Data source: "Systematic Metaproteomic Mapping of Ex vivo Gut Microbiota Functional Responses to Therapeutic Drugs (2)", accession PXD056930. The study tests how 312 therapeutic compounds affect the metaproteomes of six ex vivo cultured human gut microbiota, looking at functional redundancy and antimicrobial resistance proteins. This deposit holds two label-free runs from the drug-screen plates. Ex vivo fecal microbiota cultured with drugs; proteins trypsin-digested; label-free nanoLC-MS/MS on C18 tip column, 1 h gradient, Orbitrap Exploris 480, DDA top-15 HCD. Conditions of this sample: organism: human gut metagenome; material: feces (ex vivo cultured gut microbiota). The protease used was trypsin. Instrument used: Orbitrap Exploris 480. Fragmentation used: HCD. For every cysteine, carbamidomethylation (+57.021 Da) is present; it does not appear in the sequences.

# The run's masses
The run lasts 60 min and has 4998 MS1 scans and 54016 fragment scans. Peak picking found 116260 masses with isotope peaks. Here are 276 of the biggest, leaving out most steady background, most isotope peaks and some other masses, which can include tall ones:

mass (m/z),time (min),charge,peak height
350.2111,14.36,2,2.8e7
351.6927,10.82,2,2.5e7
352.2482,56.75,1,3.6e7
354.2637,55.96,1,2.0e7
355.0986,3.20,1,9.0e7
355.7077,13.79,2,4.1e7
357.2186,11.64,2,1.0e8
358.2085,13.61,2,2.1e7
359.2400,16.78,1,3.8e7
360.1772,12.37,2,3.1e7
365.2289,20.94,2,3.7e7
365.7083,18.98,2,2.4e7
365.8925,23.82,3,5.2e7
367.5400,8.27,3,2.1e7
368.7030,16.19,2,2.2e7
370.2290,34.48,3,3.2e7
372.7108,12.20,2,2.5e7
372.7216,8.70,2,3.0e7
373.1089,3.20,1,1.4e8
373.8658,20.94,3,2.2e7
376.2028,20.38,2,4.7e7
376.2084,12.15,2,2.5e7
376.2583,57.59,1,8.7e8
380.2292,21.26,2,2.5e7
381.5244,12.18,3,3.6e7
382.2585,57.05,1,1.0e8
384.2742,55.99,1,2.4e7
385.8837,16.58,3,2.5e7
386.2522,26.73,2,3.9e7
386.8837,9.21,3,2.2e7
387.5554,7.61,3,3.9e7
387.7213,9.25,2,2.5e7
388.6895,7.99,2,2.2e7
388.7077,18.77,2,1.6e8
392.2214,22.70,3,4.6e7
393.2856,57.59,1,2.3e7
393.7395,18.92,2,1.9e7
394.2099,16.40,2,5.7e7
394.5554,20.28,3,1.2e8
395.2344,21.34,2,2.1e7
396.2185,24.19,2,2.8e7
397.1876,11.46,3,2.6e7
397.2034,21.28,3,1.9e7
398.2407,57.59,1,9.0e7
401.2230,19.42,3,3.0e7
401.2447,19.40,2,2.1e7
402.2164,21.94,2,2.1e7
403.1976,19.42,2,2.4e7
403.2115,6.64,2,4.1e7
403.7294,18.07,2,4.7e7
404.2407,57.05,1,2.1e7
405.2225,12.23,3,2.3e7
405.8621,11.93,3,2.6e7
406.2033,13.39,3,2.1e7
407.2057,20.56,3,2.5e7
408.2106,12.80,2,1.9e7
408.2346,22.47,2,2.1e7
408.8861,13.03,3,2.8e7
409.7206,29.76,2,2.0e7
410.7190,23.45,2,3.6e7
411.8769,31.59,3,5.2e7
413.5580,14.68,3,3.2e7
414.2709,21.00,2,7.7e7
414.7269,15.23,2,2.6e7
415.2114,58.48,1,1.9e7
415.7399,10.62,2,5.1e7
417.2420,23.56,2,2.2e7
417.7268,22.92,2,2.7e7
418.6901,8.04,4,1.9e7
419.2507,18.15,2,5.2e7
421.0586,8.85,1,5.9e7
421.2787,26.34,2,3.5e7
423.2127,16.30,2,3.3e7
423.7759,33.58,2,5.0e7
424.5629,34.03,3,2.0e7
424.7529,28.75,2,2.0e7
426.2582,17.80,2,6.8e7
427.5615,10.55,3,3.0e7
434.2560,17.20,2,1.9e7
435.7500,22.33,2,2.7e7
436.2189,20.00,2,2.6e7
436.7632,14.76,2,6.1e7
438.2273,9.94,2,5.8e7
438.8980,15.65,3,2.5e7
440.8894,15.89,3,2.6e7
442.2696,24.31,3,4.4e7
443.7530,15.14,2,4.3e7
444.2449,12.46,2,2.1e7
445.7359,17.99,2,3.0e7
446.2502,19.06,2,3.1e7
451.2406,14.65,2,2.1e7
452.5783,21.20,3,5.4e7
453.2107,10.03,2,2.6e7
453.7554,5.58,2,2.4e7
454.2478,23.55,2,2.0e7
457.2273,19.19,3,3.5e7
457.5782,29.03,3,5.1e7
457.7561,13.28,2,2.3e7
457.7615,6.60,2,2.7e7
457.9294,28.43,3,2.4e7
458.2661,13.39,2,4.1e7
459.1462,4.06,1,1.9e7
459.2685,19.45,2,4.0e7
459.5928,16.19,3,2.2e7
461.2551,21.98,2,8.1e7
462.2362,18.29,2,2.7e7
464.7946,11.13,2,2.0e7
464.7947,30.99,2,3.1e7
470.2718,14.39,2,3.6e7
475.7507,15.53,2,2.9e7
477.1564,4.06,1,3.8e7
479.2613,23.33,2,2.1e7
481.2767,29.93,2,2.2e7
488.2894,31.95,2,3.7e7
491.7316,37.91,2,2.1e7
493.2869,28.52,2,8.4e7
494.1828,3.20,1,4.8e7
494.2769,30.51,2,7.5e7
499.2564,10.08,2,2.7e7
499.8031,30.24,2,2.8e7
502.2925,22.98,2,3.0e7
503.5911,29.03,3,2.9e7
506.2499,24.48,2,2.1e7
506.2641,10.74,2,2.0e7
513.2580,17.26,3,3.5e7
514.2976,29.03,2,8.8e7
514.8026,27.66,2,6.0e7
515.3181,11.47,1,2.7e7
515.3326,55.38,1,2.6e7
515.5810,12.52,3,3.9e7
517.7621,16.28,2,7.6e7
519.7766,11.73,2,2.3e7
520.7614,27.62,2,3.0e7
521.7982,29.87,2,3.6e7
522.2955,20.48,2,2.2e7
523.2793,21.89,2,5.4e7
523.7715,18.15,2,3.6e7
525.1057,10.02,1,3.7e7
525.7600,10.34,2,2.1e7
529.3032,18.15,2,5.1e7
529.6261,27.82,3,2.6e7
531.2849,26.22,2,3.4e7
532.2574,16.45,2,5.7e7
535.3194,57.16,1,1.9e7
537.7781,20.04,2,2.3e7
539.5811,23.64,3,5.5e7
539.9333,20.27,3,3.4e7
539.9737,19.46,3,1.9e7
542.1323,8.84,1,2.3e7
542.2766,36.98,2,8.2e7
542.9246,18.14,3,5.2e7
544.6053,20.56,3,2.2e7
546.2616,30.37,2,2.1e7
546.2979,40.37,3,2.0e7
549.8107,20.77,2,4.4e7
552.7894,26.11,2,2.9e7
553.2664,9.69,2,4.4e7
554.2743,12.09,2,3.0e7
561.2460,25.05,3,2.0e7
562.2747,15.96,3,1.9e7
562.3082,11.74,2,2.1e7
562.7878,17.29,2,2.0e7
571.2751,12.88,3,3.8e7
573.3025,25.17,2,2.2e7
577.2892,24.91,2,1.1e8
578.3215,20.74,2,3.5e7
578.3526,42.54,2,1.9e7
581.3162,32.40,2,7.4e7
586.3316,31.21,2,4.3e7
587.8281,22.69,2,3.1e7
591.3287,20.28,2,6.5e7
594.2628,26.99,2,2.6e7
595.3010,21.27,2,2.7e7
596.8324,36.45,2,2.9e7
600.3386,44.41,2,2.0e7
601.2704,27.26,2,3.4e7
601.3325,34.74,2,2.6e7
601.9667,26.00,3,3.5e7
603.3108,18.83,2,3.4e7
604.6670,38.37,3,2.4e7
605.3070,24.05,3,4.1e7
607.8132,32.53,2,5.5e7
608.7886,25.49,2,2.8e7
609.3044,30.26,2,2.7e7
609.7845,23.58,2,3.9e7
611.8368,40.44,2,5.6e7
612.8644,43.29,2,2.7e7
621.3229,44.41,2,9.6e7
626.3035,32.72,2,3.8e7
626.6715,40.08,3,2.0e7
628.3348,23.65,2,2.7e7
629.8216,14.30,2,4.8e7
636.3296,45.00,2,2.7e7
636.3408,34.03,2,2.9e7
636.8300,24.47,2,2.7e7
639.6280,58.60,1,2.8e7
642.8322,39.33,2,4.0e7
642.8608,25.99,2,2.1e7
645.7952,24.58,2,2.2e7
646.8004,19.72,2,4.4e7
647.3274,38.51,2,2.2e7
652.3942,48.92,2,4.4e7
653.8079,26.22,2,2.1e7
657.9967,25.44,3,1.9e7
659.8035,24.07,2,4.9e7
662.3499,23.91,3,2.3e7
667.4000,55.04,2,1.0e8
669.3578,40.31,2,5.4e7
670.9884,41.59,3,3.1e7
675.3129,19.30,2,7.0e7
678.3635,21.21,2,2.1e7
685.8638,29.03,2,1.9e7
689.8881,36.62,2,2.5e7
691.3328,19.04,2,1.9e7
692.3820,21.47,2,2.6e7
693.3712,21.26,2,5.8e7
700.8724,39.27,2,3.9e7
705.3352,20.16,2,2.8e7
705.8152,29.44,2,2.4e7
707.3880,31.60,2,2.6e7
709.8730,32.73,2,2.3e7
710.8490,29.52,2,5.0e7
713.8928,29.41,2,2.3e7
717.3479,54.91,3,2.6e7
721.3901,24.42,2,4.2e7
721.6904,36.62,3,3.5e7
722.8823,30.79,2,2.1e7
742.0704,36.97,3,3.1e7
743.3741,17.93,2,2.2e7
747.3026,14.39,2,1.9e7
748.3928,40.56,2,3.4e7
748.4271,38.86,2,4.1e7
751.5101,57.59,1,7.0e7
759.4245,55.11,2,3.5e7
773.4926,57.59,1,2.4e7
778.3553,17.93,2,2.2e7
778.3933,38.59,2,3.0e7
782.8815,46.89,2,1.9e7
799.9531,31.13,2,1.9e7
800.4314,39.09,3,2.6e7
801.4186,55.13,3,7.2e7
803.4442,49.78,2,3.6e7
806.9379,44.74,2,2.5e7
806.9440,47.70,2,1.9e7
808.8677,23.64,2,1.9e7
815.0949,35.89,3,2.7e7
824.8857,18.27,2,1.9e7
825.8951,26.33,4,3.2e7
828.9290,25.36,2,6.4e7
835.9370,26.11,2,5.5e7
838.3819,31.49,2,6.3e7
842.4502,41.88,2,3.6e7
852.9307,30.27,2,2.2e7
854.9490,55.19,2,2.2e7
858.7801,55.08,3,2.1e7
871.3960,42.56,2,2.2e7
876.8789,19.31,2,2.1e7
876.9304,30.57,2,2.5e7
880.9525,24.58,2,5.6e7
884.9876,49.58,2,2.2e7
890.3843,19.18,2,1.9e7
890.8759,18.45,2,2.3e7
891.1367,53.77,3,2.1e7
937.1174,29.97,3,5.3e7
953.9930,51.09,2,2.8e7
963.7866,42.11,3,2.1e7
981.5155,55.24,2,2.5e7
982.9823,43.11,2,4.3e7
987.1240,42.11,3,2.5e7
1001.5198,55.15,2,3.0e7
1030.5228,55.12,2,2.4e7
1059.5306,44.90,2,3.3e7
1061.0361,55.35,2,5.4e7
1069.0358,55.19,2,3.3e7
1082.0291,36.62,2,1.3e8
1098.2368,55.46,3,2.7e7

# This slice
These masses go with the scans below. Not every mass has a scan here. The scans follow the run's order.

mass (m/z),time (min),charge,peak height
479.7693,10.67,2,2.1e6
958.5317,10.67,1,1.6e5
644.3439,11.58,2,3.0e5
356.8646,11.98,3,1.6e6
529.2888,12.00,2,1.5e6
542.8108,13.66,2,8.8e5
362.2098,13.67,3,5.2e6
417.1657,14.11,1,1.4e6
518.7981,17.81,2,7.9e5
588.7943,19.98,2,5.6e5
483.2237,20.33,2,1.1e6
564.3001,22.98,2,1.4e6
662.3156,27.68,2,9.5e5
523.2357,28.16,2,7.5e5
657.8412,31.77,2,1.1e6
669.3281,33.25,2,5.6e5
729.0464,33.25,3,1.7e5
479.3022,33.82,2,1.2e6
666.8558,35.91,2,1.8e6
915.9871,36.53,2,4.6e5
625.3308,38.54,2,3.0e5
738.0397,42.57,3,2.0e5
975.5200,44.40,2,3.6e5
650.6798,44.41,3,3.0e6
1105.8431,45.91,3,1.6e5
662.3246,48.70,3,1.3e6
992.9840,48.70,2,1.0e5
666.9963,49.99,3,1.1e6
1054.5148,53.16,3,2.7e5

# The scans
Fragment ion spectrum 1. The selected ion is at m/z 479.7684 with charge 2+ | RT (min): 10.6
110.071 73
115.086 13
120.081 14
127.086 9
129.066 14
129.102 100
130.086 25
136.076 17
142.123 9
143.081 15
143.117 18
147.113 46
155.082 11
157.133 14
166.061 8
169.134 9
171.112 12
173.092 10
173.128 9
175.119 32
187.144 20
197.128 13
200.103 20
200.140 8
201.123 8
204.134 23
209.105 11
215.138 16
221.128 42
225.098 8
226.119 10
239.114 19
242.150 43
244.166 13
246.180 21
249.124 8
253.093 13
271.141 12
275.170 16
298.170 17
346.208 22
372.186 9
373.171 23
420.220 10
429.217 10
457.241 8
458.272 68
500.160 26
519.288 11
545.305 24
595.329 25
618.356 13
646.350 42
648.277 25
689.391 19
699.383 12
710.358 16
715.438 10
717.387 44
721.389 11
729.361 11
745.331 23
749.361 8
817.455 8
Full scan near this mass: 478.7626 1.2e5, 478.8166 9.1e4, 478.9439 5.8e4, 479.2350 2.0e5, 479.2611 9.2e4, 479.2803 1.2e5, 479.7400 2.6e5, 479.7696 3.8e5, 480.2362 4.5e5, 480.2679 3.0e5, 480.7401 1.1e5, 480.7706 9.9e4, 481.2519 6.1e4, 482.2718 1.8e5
Interpreted peaks: [(129.07, "b2"), (129.10, "y1-H2O"), (130.09, "y1-NH3"), (147.11, "y1"), (204.13, "y2"), (242.15, "b3"), (275.17, "y3"), (346.21, "y4"), (372.19, "ATAQ internal"), (457.24, "y5-NH3"), (545.31, "y6"), (646.35, "y7"), (699.38, "y8-H2O"), (717.39, "y8")]
Peptide candidates: {"AGLATAQAAGK": 0.99}
Probable co-eluting peptide: AAGAAVVSTGR [z=2] - b2 143.08, y1 175.12, b3 200.10, b4 271.14, y4 420.22, y5 519.29, y6 618.36, y7 689.39, y9 817.46

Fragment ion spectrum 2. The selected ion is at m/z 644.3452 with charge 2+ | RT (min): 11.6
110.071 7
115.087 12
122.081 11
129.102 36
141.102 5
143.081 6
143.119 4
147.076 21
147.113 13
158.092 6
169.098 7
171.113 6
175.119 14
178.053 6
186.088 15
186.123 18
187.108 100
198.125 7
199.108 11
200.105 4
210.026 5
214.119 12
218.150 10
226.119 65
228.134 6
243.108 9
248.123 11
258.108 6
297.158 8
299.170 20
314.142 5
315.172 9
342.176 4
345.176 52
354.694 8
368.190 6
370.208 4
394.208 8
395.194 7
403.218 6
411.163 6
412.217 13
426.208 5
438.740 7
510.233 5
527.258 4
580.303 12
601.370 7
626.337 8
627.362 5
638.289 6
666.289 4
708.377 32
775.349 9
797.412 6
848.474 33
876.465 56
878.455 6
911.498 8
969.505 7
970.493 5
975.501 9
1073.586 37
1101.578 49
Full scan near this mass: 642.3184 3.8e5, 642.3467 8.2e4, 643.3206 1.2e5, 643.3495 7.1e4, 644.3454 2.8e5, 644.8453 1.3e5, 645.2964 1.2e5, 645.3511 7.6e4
Interpreted peaks: [(169.10, "y2-H2O"), (187.11, "y2"), (354.69, "b7 2+"), (394.21, "b8-H2O 2+"), (395.19, "y4-NH3"), (403.22, "b8 2+"), (412.22, "y4"), (438.74, "b9 2+"), (580.30, "y6"), (708.38, "b7"), (848.47, "a9"), (876.47, "b9"), (1073.59, "a11"), (1101.58, "b11")]
Peptide candidates: {"ASRPAPQPAPQPA": 0.15, "ASRAPPQPAPQPA": 0.10, "another sequence or form": 0.75}
These differ by one swap of neighbours.

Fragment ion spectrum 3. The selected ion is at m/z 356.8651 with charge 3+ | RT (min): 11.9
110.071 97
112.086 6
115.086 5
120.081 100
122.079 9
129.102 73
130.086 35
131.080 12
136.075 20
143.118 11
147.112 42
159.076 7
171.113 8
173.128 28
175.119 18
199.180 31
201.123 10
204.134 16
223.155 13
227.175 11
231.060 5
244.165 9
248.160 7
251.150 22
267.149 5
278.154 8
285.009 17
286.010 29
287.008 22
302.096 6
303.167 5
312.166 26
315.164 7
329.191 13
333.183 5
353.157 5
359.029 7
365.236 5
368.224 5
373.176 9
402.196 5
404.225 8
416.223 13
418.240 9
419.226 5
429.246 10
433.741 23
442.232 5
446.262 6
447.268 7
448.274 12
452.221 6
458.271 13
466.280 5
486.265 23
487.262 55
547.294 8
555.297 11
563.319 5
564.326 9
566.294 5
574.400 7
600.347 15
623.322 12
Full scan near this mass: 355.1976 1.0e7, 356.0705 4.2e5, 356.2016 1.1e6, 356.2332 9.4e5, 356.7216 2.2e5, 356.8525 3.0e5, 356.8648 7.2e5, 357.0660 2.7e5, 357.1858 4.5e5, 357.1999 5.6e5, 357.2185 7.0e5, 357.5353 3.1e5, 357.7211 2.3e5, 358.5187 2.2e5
Interpreted peaks: [(110.07, "imm. H"), (112.09, "imm. R-NH3"), (129.10, "y1-H2O"), (130.09, "y1-NH3"), (147.11, "y1"), (204.13, "y2"), (312.17, "b5 2+"), (315.16, "y3-H2O"), (333.18, "y3"), (373.18, "b3"), (446.26, "y4"), (458.27, "a4"), (486.27, "b4"), (566.29, "y5-NH3"), (623.32, "b5")]
Peptide candidates: {"RDTLHLEGK": 0.99}

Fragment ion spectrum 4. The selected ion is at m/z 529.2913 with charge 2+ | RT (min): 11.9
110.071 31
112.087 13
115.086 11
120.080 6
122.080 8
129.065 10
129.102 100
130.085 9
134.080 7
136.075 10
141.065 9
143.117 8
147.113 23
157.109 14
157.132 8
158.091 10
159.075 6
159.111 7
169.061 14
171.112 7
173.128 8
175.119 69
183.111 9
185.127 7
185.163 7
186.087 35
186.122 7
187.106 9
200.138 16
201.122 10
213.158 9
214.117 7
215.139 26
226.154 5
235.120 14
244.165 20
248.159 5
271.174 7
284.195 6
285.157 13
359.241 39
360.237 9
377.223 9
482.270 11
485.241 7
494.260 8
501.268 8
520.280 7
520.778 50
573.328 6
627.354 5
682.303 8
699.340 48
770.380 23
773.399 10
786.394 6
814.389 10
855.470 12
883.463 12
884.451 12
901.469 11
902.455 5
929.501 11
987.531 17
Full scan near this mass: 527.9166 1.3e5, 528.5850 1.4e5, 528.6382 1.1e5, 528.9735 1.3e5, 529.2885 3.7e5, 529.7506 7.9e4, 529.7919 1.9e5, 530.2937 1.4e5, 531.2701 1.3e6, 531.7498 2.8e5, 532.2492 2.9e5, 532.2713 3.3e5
Interpreted peaks: [(112.09, "imm. R-NH3"), (157.11, "y1-H2O"), (158.09, "y1-NH3"), (175.12, "y1"), (271.17, "y2-NH3"), (359.24, "y3"), (485.24, "b4"), (520.28, "precursor-H2O 2+"), (520.78, "precursor-NH3 2+"), (573.33, "y5"), (682.30, "b6-NH3"), (699.34, "b6"), (770.38, "b7"), (855.47, "a8"), (883.46, "b8"), (884.45, "y8-NH3"), (901.47, "y8")]
Peptide candidates: {"RQAEVDAIR": 0.95}

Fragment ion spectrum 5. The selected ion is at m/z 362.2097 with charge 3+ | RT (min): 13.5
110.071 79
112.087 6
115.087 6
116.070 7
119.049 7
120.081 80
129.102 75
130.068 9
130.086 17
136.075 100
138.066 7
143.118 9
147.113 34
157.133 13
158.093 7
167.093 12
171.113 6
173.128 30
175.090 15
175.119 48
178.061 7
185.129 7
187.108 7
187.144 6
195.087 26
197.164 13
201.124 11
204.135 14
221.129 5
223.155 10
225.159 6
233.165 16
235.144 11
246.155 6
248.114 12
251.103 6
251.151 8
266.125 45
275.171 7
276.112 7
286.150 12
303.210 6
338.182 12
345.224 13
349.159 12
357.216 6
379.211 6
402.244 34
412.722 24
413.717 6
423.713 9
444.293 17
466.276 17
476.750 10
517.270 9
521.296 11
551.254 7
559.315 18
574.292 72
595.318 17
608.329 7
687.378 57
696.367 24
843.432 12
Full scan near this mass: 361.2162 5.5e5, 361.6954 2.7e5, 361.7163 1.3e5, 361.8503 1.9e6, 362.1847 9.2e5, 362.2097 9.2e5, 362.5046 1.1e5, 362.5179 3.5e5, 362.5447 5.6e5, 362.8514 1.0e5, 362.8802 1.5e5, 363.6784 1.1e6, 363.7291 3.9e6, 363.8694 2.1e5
Interpreted peaks: [(112.09, "imm. R-NH3"), (120.08, "imm. F"), (129.10, "y1-H2O"), (130.09, "y1-NH3"), (136.08, "imm. Y"), (147.11, "y1"), (225.16, "b2-NH3"), (303.21, "y2"), (466.28, "y3"), (595.32, "y4"), (696.37, "y5"), (843.43, "y6")]
Peptide candidates: {"KIFTEYRK": 0.99}

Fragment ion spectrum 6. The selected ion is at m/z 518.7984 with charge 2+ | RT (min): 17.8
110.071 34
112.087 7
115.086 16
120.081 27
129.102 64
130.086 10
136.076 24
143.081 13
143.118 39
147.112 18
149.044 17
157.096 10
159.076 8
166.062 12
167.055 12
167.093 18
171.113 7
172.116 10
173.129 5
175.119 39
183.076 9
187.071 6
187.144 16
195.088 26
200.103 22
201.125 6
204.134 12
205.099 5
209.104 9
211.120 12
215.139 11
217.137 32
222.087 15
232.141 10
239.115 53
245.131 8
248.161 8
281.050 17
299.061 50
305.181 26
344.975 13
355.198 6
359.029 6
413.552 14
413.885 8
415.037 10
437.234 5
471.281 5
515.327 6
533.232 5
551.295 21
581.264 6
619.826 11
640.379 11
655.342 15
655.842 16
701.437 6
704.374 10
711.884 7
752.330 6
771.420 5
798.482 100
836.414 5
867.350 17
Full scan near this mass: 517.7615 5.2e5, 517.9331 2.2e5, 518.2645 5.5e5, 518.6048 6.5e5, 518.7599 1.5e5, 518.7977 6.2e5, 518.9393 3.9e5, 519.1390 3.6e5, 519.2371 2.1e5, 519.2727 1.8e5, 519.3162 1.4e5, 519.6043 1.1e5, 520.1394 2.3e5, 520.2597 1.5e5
Interpreted peaks: [(110.07, "imm. H"), (112.09, "imm. R-NH3"), (175.12, "y1"), (211.12, "a2"), (239.12, "b2"), (355.20, "PSVA internal"), (515.33, "y5"), (701.44, "y7"), (798.48, "y8")]
Peptide candidates: {"THPSVAVGLR": 0.90}

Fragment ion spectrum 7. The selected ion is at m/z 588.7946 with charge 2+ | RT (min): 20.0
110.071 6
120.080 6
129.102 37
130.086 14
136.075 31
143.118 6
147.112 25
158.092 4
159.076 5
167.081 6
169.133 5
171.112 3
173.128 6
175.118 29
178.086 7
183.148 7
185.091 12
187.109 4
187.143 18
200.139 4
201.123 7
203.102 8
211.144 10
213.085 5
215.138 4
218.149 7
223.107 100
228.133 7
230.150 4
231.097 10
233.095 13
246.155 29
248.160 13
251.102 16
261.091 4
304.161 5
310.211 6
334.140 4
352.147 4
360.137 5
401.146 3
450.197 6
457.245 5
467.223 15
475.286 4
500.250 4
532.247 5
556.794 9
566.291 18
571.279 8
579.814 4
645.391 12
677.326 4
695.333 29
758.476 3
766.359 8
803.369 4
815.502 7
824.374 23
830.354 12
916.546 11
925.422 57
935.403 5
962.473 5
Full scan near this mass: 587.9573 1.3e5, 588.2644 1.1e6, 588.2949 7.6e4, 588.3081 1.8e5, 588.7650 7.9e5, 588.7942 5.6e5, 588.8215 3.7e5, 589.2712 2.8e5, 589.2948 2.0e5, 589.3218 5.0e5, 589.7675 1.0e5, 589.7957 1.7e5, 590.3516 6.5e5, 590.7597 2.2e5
Interpreted peaks: [(129.10, "y1-H2O"), (130.09, "y1-NH3"), (147.11, "y1"), (457.25, "b5")]
Peptide candidates: {"GSAIQEEVSEK": 0.20, "KAMQGAGTQER": 0.05, "another sequence or form": 0.75}
Different peptides fit this precursor.
Probable co-eluting peptide: SYTEEVYER [z=2] - y1 175.12, b2 251.10, y2 304.16, y3 467.22, y4 566.29, y5 695.33, y6 824.37, y7 925.42

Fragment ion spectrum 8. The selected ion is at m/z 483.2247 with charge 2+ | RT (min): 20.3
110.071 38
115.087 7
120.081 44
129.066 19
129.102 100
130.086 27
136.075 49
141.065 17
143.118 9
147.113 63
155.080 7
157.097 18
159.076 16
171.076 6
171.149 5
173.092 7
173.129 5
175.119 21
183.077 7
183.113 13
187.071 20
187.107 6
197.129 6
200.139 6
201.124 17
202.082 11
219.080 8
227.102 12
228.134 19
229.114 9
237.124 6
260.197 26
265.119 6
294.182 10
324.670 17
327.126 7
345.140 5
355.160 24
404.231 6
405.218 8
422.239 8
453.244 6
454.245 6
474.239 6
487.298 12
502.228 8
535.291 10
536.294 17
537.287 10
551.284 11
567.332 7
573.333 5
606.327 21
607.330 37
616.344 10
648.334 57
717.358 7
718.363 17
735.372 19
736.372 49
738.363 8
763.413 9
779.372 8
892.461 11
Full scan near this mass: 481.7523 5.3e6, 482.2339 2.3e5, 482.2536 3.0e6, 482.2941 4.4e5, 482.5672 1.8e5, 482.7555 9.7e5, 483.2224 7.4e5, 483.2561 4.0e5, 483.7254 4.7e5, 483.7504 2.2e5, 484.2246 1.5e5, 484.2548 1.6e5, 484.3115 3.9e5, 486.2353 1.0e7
Interpreted peaks: [(120.08, "imm. F"), (129.10, "y1-H2O"), (130.09, "y1-NH3"), (147.11, "y1"), (159.08, "a2"), (187.07, "b2"), (294.18, "y2"), (324.67, "y5 2+"), (355.16, "PEQ internal"), (404.23, "y3-H2O"), (405.22, "y3-NH3"), (422.24, "y3"), (502.23, "PEQF internal"), (551.28, "y4"), (648.33, "y5"), (779.37, "y6")]
Peptide candidates: {"ADMPEQFK": 0.99}

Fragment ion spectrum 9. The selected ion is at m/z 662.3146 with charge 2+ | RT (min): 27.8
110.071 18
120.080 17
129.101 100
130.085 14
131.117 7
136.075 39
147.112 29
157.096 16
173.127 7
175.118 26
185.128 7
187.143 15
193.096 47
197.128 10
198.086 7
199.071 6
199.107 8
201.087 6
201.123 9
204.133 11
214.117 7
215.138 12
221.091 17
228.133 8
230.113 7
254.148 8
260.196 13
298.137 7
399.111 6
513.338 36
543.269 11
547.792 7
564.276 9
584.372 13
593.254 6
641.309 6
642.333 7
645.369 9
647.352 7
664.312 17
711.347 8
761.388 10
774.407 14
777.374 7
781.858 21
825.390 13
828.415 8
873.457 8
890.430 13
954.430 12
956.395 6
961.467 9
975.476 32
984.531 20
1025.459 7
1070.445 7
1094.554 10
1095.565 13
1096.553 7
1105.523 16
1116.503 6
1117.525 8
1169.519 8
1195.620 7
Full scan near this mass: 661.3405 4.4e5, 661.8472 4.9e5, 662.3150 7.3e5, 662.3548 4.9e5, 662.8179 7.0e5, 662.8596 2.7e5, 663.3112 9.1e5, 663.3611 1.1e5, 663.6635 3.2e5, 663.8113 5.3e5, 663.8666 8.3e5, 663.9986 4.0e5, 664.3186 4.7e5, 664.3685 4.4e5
Interpreted peaks: [(129.10, "y1-H2O"), (130.09, "y1-NH3"), (136.08, "imm. Y"), (147.11, "y1"), (193.10, "a2"), (204.13, "y2"), (221.09, "b2"), (543.27, "y10-H2O 2+"), (593.25, "y5"), (641.31, "PTLAEE internal"), (777.37, "y7"), (975.48, "y9")]
Peptide candidates: {"GYQPTLAEEMGK": 0.99}

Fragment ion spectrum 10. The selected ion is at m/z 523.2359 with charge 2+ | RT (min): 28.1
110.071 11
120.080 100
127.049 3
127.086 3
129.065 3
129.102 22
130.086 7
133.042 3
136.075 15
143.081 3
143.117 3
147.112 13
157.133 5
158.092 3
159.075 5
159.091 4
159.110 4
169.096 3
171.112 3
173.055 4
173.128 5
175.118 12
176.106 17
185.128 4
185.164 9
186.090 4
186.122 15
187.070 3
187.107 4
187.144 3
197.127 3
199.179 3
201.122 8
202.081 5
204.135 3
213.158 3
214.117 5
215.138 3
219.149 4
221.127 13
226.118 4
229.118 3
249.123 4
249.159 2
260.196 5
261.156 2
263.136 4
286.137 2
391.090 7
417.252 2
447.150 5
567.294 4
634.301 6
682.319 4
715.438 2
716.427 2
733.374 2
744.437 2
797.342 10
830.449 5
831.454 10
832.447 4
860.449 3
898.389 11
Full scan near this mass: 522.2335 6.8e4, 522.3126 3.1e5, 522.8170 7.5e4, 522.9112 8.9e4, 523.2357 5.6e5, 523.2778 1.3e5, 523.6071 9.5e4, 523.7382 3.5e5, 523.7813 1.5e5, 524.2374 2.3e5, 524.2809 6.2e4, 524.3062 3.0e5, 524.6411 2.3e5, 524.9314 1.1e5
Interpreted peaks: [(120.08, "imm. F"), (129.10, "y1-H2O"), (130.09, "y1-NH3"), (133.04, "imm. C(cam)"), (147.11, "y1"), (221.13, "a2"), (249.12, "b2"), (260.20, "y2"), (391.09, "DDC internal"), (567.29, "y4"), (682.32, "y5"), (797.34, "y6"), (898.39, "y7")]
Peptide candidates: {"FTDDCFIK": 0.99}

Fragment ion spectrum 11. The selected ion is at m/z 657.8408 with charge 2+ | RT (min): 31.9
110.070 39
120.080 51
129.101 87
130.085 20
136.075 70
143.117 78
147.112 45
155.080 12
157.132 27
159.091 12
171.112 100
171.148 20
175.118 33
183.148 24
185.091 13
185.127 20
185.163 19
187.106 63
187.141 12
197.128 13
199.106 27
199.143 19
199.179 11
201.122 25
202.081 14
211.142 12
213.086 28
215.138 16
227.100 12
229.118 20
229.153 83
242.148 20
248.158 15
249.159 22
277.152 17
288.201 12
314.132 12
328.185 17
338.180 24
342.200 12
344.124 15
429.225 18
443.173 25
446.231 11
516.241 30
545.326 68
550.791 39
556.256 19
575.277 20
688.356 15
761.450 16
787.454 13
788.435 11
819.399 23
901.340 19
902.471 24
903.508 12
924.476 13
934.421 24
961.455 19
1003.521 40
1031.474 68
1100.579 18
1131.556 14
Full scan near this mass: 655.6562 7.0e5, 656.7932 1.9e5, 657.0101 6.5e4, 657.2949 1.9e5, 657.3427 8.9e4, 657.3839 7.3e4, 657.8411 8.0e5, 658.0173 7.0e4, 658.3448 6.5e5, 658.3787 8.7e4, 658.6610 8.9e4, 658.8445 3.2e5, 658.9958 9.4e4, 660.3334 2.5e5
Interpreted peaks: [(129.10, "y1-H2O"), (130.09, "y1-NH3"), (147.11, "y1"), (187.11, "a2"), (248.16, "y2"), (545.33, "y5"), (550.79, "y10 2+"), (787.45, "y7"), (902.47, "y8"), (1003.52, "y9"), (1100.58, "y10")]
Peptide candidates: {"DVPTDEIPSLTK": 0.98}

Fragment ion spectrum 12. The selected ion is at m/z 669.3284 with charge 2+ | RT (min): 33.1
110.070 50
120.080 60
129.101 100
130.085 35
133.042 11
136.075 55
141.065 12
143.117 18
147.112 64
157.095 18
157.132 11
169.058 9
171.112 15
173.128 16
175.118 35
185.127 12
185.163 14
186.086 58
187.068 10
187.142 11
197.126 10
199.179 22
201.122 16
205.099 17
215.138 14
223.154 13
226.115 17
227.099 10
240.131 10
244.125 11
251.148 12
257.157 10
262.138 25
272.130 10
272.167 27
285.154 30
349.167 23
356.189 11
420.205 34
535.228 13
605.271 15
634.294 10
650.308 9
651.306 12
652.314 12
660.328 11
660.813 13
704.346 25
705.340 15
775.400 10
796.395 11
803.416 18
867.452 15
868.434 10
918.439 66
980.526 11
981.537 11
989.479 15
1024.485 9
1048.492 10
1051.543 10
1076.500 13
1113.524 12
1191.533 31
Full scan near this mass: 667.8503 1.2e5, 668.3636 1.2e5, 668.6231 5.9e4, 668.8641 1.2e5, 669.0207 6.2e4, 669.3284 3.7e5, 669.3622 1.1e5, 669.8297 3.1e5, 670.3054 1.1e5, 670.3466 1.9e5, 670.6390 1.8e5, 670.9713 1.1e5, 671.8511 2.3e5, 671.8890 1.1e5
Interpreted peaks: [(120.08, "imm. F"), (129.10, "y1-H2O"), (130.09, "y1-NH3"), (147.11, "y1"), (244.13, "y2-H2O"), (262.14, "y2"), (272.13, "b2"), (349.17, "y3"), (420.21, "y4"), (535.23, "y5"), (605.27, "b4"), (634.29, "y6"), (660.33, "precursor-H2O 2+"), (660.81, "precursor-NH3 2+"), (704.35, "b5"), (803.42, "b6"), (918.44, "b7"), (989.48, "b8"), (1048.49, "y9-H2O"), (1076.50, "b9"), (1191.53, "b10")]
Peptide candidates: {"RDWFVVDASDK": 0.99}

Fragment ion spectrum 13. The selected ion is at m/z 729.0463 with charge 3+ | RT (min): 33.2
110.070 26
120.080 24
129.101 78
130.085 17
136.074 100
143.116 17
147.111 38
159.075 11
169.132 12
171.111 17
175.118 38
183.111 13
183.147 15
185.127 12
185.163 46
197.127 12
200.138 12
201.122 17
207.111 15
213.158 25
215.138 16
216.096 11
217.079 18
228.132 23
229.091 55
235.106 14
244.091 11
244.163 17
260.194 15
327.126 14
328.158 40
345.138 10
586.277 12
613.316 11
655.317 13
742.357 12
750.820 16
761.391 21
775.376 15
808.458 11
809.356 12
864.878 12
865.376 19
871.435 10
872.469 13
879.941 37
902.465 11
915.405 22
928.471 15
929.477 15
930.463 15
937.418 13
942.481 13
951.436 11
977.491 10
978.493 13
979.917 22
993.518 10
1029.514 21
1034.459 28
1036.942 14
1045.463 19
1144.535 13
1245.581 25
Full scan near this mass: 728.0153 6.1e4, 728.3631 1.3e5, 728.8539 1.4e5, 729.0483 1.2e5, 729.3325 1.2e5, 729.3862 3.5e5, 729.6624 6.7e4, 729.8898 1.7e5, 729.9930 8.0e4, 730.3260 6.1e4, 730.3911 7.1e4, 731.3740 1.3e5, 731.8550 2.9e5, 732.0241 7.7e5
Interpreted peaks: [(110.07, "imm. H"), (120.08, "imm. F"), (175.12, "y1"), (229.09, "b2"), (328.16, "b3"), (613.32, "y5"), (742.36, "y6"), (871.44, "y16-NH3 2+"), (879.94, "y16 2+"), (929.48, "y17 2+"), (1045.46, "y9"), (1144.54, "y10")]
Peptide candidates: {"NNVVPIGPLHVTSDEPGHFR": 0.90}

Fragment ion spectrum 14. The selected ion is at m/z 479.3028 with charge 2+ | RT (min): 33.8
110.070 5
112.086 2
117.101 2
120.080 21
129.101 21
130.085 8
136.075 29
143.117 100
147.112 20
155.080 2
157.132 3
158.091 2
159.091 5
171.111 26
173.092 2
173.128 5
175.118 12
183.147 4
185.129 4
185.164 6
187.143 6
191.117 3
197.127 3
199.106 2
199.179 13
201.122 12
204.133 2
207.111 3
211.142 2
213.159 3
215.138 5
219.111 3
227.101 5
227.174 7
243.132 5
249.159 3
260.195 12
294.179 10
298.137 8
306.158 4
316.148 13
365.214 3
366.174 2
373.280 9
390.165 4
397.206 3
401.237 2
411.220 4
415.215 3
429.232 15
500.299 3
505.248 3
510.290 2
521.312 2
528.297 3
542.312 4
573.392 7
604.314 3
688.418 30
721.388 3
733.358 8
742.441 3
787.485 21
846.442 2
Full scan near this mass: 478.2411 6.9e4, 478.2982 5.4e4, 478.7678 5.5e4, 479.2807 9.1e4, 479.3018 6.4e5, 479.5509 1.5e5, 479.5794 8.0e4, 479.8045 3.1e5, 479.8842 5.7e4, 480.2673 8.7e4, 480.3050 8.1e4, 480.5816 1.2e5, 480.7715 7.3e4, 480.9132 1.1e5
Interpreted peaks: -
Peptide candidates: unknown

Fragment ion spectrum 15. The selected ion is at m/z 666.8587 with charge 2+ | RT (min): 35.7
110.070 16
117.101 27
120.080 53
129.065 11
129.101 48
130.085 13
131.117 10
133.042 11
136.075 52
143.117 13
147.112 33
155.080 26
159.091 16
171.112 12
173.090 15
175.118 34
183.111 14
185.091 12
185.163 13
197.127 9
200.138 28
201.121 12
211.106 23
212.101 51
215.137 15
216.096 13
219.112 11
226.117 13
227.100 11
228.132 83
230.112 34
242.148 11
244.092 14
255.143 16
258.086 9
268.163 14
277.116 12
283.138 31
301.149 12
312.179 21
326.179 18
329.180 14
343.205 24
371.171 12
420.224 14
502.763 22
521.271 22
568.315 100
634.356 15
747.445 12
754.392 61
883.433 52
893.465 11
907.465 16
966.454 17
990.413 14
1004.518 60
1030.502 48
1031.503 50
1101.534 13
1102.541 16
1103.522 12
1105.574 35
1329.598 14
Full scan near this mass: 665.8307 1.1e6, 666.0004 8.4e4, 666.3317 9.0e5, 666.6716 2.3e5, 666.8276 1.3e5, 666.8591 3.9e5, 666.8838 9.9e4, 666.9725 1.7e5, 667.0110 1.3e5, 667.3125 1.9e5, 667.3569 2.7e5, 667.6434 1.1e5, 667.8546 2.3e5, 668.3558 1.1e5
Interpreted peaks: [(129.10, "y1-H2O"), (130.09, "y1-NH3"), (133.04, "imm. C(cam)"), (147.11, "y1"), (200.14, "a2"), (211.11, "b2-NH3"), (228.13, "b2"), (329.18, "b3"), (371.17, "PCL internal"), (420.22, "y3"), (502.76, "y8 2+"), (521.27, "y4"), (634.36, "y5"), (747.45, "y6"), (907.47, "y7"), (1004.52, "y8"), (1105.57, "y9")]
Peptide candidates: {"VQTPCLLTCIK": 0.90}

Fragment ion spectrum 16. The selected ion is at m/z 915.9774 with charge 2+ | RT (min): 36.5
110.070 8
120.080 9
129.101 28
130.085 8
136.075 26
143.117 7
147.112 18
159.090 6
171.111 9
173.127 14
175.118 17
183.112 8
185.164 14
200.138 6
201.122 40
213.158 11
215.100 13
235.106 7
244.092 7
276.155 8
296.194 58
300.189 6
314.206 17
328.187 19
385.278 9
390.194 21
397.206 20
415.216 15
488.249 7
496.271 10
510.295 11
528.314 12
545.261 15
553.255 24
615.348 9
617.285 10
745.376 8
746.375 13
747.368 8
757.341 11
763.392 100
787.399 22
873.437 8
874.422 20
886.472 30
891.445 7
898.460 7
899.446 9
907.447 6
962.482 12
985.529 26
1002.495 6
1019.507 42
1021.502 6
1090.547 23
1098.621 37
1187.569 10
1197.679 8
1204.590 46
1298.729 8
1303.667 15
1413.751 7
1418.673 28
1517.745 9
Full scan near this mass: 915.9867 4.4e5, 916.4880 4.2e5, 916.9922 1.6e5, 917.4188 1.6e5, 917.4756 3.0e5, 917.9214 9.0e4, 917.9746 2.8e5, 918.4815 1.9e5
Interpreted peaks: [(129.10, "y1-H2O"), (130.09, "y1-NH3"), (136.08, "imm. Y"), (147.11, "y1"), (173.13, "a2"), (183.11, "b2-H2O"), (185.16, "IV-CO internal"), (201.12, "b2"), (213.16, "IV internal"), (215.10, "VD internal"), (244.09, "NE internal"), (276.16, "y2"), (296.19, "b3-H2O"), (300.19, "SIV internal"), (314.21, "b3"), (328.19, "IVD internal"), (390.19, "y3"), (415.22, "SIVD internal"), (488.25, "PLYN internal"), (510.30, "b5-H2O"), (553.26, "y4"), (617.29, "PLYNE internal"), (745.38, "y6-H2O"), (746.38, "y6-NH3"), (763.39, "y6"), (873.44, "y7-H2O"), (874.42, "y7-NH3"), (891.45, "y7"), (907.45, "precursor-NH3 2+"), (962.48, "y8"), (1002.50, "y9-NH3"), (1019.51, "y9"), (1090.55, "y10"), (1187.57, "y11-NH3"), (1204.59, "y11"), (1303.67, "y12"), (1418.67, "y13"), (1517.75, "y14")]
Peptide candidates: {"LSIVDVNAGAQPLYNEK": 0.90}

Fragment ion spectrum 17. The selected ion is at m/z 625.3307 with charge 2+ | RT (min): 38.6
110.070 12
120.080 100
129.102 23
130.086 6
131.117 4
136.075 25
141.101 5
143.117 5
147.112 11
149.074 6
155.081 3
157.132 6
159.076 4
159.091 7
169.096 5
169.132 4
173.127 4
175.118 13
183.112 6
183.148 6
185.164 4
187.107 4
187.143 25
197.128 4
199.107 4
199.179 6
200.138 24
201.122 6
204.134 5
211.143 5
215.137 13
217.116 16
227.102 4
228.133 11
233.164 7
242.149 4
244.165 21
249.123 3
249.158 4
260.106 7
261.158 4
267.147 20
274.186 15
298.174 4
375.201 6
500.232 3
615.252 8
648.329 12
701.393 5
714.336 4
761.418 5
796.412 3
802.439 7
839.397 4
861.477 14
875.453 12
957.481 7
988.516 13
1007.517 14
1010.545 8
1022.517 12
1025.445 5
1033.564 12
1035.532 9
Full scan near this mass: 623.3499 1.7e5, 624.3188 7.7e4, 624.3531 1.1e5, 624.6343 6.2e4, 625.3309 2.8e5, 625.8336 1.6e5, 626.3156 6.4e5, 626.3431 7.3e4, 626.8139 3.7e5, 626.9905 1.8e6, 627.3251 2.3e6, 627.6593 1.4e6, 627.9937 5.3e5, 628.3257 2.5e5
Interpreted peaks: [(120.08, "imm. F"), (175.12, "y1"), (200.14, "a2"), (228.13, "b2"), (274.19, "y2"), (375.20, "b3"), (648.33, "y6"), (761.42, "y7"), (875.45, "y8"), (1022.52, "y9")]
Peptide candidates: {"NLFNITASDVR": 0.99}

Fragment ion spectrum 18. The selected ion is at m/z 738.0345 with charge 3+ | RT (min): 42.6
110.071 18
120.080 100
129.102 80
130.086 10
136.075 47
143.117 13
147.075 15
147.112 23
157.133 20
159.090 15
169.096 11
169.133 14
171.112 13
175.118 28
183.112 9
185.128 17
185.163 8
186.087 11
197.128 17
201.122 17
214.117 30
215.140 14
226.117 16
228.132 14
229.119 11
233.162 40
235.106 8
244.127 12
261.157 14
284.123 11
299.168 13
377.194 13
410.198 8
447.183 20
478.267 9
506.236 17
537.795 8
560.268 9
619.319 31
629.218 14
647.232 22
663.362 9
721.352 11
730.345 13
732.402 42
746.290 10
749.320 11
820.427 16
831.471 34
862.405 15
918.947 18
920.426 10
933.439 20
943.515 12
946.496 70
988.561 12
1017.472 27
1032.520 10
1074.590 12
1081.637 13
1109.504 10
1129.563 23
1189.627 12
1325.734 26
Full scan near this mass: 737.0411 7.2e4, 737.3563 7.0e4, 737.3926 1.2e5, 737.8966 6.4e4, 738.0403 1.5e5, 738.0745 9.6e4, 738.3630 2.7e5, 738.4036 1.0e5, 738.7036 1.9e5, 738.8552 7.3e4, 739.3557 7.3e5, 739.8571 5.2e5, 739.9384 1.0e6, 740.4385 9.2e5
Interpreted peaks: [(110.07, "imm. H"), (120.08, "imm. F"), (129.10, "y1-H2O"), (130.09, "y1-NH3"), (147.11, "y1"), (233.16, "a2"), (244.13, "y4-NH3 2+"), (261.16, "b2"), (410.20, "y7 2+"), (820.43, "b7"), (918.95, "y16 2+"), (920.43, "y8"), (1017.47, "y9")]
Peptide candidates: {"FLDPPLHEFVPTEDADIEK": 0.90}

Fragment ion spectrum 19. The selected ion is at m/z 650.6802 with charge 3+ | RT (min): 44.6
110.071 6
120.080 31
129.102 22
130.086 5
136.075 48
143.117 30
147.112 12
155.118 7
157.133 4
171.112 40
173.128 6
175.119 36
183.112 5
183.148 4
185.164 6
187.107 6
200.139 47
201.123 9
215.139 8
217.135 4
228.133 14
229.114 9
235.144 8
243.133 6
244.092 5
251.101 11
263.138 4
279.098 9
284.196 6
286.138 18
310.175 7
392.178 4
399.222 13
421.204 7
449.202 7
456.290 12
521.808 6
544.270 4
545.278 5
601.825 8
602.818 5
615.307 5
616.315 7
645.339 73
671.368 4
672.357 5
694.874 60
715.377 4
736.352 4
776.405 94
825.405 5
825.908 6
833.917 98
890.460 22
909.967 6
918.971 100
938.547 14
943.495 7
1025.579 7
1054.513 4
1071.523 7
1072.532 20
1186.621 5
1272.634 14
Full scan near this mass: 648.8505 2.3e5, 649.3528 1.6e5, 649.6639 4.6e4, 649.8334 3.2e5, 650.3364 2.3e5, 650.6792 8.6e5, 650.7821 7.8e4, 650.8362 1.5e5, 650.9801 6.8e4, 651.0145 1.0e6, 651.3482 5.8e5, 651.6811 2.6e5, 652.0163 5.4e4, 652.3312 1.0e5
Interpreted peaks: [(120.08, "imm. F"), (136.08, "imm. Y"), (143.12, "a2"), (171.11, "b2"), (175.12, "y1"), (187.11, "VS internal"), (235.14, "YV-CO internal"), (251.10, "DY-CO internal"), (263.14, "YV internal"), (279.10, "DY internal"), (284.20, "b3"), (286.14, "GLD internal"), (392.18, "LDY internal"), (399.22, "b4"), (449.20, "GLDY internal"), (456.29, "y4"), (521.81, "y9 2+"), (544.27, "b5-H2O"), (601.83, "y10 2+"), (645.34, "y11 2+"), (694.87, "y12 2+"), (776.41, "y13 2+"), (825.41, "y14-NH3 2+"), (825.91, "y14-NH3 2+ isotope"), (833.92, "y14 2+"), (890.46, "y15 2+"), (909.97, "y16-H2O 2+"), (918.97, "y16 2+"), (938.55, "y8-NH3"), (1025.58, "y9-NH3")]
Peptide candidates: {"IGLDYVSCSPFRVPIAR": 0.99}

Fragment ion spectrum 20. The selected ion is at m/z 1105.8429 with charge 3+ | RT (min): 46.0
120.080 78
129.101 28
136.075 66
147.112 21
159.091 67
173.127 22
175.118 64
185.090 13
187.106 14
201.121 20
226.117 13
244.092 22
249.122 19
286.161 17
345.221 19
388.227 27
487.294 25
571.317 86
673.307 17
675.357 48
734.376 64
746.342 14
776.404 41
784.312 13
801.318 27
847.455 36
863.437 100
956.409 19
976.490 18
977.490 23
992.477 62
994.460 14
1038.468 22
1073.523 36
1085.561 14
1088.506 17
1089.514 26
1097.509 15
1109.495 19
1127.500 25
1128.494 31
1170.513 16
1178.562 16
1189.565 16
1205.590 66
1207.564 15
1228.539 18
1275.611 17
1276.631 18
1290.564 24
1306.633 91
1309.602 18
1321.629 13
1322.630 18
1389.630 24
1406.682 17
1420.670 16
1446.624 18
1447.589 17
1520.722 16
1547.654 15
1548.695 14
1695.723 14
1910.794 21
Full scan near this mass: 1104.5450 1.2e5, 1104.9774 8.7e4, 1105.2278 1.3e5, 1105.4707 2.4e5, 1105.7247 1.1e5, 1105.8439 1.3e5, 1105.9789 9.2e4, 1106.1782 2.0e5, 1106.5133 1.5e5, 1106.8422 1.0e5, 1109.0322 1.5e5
Interpreted peaks: [(120.08, "imm. F"), (136.08, "imm. Y"), (173.13, "VT-CO internal"), (175.12, "y1"), (187.11, "SV internal"), (201.12, "VT internal"), (244.09, "NE internal"), (249.12, "TF internal"), (388.23, "y3"), (487.29, "y4"), (675.36, "y6"), (776.40, "y7"), (784.31, "b7"), (863.44, "y8"), (992.48, "y9"), (1088.51, "y10-H2O"), (1205.59, "y11"), (1306.63, "y12"), (1446.62, "b13"), (1520.72, "y14"), (1547.65, "b14"), (1910.79, "b17")]
Peptide candidates: {"FDDGSVYPHEGELTFTDVTVNESTGMVNVR": 0.90}

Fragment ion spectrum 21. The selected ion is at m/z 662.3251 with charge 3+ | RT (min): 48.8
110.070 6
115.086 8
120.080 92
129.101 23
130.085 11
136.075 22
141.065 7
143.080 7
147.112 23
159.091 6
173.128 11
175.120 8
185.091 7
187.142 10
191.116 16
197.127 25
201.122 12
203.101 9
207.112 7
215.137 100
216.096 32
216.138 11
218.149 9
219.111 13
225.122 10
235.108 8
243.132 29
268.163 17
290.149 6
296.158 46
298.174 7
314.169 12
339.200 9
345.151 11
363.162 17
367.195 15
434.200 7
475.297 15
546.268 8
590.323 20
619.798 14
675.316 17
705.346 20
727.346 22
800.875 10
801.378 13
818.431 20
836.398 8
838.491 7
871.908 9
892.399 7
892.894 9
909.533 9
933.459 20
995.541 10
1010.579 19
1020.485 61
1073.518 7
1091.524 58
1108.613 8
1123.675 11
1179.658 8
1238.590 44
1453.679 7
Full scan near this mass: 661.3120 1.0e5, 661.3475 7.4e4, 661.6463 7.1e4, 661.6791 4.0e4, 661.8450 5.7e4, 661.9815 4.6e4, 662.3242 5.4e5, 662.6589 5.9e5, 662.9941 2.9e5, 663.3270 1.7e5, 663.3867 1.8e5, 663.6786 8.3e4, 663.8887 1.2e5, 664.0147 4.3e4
Interpreted peaks: [(115.09, "AA-CO internal"), (120.08, "imm. F"), (129.10, "y1-H2O"), (130.09, "y1-NH3"), (143.08, "AA internal"), (147.11, "y1"), (191.12, "AF-CO internal"), (207.11, "FS-CO internal"), (215.14, "a2"), (216.10, "SQ internal"), (216.14, "a2 isotope"), (219.11, "AF internal"), (225.12, "b2-H2O"), (235.11, "FS internal"), (243.13, "b2"), (290.15, "AAF internal"), (296.16, "b3-H2O"), (314.17, "b3"), (345.15, "FSQ-H2O internal"), (363.16, "FSQ internal"), (367.20, "b4-H2O"), (434.20, "AFSQ internal"), (475.30, "y4"), (546.27, "y10 2+"), (590.32, "y5"), (619.80, "y11 2+"), (675.32, "y12-NH3 2+"), (705.35, "y6"), (727.35, "y13 2+"), (800.88, "y14 2+"), (801.38, "y14 2+ isotope"), (818.43, "y7"), (836.40, "y15 2+"), (871.91, "y16 2+"), (933.46, "y8"), (1020.49, "y9"), (1073.52, "y10-H2O"), (1091.52, "y10"), (1238.59, "y11"), (1453.68, "y13")]
Peptide candidates: {"ELAAFSQFASDLDDATRK": 0.99}

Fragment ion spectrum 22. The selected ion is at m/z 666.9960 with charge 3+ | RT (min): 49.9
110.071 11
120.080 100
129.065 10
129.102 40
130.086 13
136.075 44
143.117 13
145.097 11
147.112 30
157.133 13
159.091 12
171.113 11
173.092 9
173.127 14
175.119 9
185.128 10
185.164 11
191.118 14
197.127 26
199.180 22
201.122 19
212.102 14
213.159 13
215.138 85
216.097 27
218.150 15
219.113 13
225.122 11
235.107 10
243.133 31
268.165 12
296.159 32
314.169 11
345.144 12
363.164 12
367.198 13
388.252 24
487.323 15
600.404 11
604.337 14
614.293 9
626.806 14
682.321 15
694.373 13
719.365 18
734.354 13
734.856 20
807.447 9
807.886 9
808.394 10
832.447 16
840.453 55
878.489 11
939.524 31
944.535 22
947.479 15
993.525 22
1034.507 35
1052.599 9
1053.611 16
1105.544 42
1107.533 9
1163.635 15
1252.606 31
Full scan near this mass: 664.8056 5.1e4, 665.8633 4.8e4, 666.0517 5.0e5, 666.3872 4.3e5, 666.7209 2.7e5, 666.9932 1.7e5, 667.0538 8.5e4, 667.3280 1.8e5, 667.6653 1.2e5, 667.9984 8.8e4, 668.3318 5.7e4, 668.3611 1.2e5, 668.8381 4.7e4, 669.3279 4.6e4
Interpreted peaks: -
Peptide candidates: no peptide assigned

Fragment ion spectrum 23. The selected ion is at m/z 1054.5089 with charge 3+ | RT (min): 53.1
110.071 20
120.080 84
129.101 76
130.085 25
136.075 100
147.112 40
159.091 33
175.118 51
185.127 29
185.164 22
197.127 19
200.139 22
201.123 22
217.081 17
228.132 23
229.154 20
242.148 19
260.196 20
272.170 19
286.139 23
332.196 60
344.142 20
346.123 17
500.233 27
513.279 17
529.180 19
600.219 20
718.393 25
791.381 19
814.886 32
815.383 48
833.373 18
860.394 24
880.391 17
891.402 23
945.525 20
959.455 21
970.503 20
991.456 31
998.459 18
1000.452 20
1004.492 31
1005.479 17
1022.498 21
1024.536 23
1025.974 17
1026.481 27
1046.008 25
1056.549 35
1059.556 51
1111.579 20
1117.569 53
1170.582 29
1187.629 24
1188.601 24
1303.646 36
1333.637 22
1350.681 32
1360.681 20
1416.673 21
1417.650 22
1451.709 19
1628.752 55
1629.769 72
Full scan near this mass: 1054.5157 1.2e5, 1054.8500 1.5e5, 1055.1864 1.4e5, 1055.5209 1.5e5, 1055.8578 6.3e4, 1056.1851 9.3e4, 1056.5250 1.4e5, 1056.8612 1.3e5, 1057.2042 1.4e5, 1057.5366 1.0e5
Interpreted peaks: [(129.10, "y1-H2O"), (130.09, "y1-NH3"), (136.08, "imm. Y"), (147.11, "y1"), (159.09, "imm. W"), (229.15, "y4-NH3 2+"), (260.20, "y2"), (286.14, "b3"), (346.12, "DET internal"), (500.23, "b5"), (513.28, "VWNI internal"), (718.39, "y6"), (945.53, "y8"), (1025.97, "y18 2+"), (1026.48, "y18 2+ isotope"), (1059.56, "y9"), (1111.58, "b10"), (1170.58, "y10-NH3"), (1187.63, "y10"), (1350.68, "y11")]
Peptide candidates: {"IGDVDVVWNITPSDDNAYQNNLDETLLK": 0.90}

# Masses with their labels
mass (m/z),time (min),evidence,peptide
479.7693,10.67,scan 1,AGLATAQAAGK
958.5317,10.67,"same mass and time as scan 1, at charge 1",AGLATAQAAGK
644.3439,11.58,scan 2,ASRPAPQPAPQPA (only a guess)
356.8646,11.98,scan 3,RDTLHLEGK
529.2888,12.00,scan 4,RQAEVDAIR
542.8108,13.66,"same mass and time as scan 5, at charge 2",KIFTEYRK
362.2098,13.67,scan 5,KIFTEYRK
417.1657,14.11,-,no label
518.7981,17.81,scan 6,THPSVAVGLR
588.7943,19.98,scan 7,GSAIQEEVSEK (only a guess)
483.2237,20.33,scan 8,ADMPEQFK
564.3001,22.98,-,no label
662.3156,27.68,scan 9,GYQPTLAEEMGK
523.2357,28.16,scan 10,FTDDCFIK
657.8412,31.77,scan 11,DVPTDEIPSLTK
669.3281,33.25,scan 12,RDWFVVDASDK
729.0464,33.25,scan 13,NNVVPIGPLHVTSDEPGHFR
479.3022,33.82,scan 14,no label
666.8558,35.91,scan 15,VQTPCLLTCIK
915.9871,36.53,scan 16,LSIVDVNAGAQPLYNEK
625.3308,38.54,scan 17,NLFNITASDVR
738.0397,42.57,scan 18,FLDPPLHEFVPTEDADIEK
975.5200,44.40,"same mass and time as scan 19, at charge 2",IGLDYVSCSPFRVPIAR
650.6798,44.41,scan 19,IGLDYVSCSPFRVPIAR
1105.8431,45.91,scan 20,FDDGSVYPHEGELTFTDVTVNESTGMVNVR
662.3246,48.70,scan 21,ELAAFSQFASDLDDATRK
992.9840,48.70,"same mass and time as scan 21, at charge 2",ELAAFSQFASDLDDATRK
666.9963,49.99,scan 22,no label
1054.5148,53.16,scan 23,IGDVDVVWNITPSDDNAYQNNLDETLLK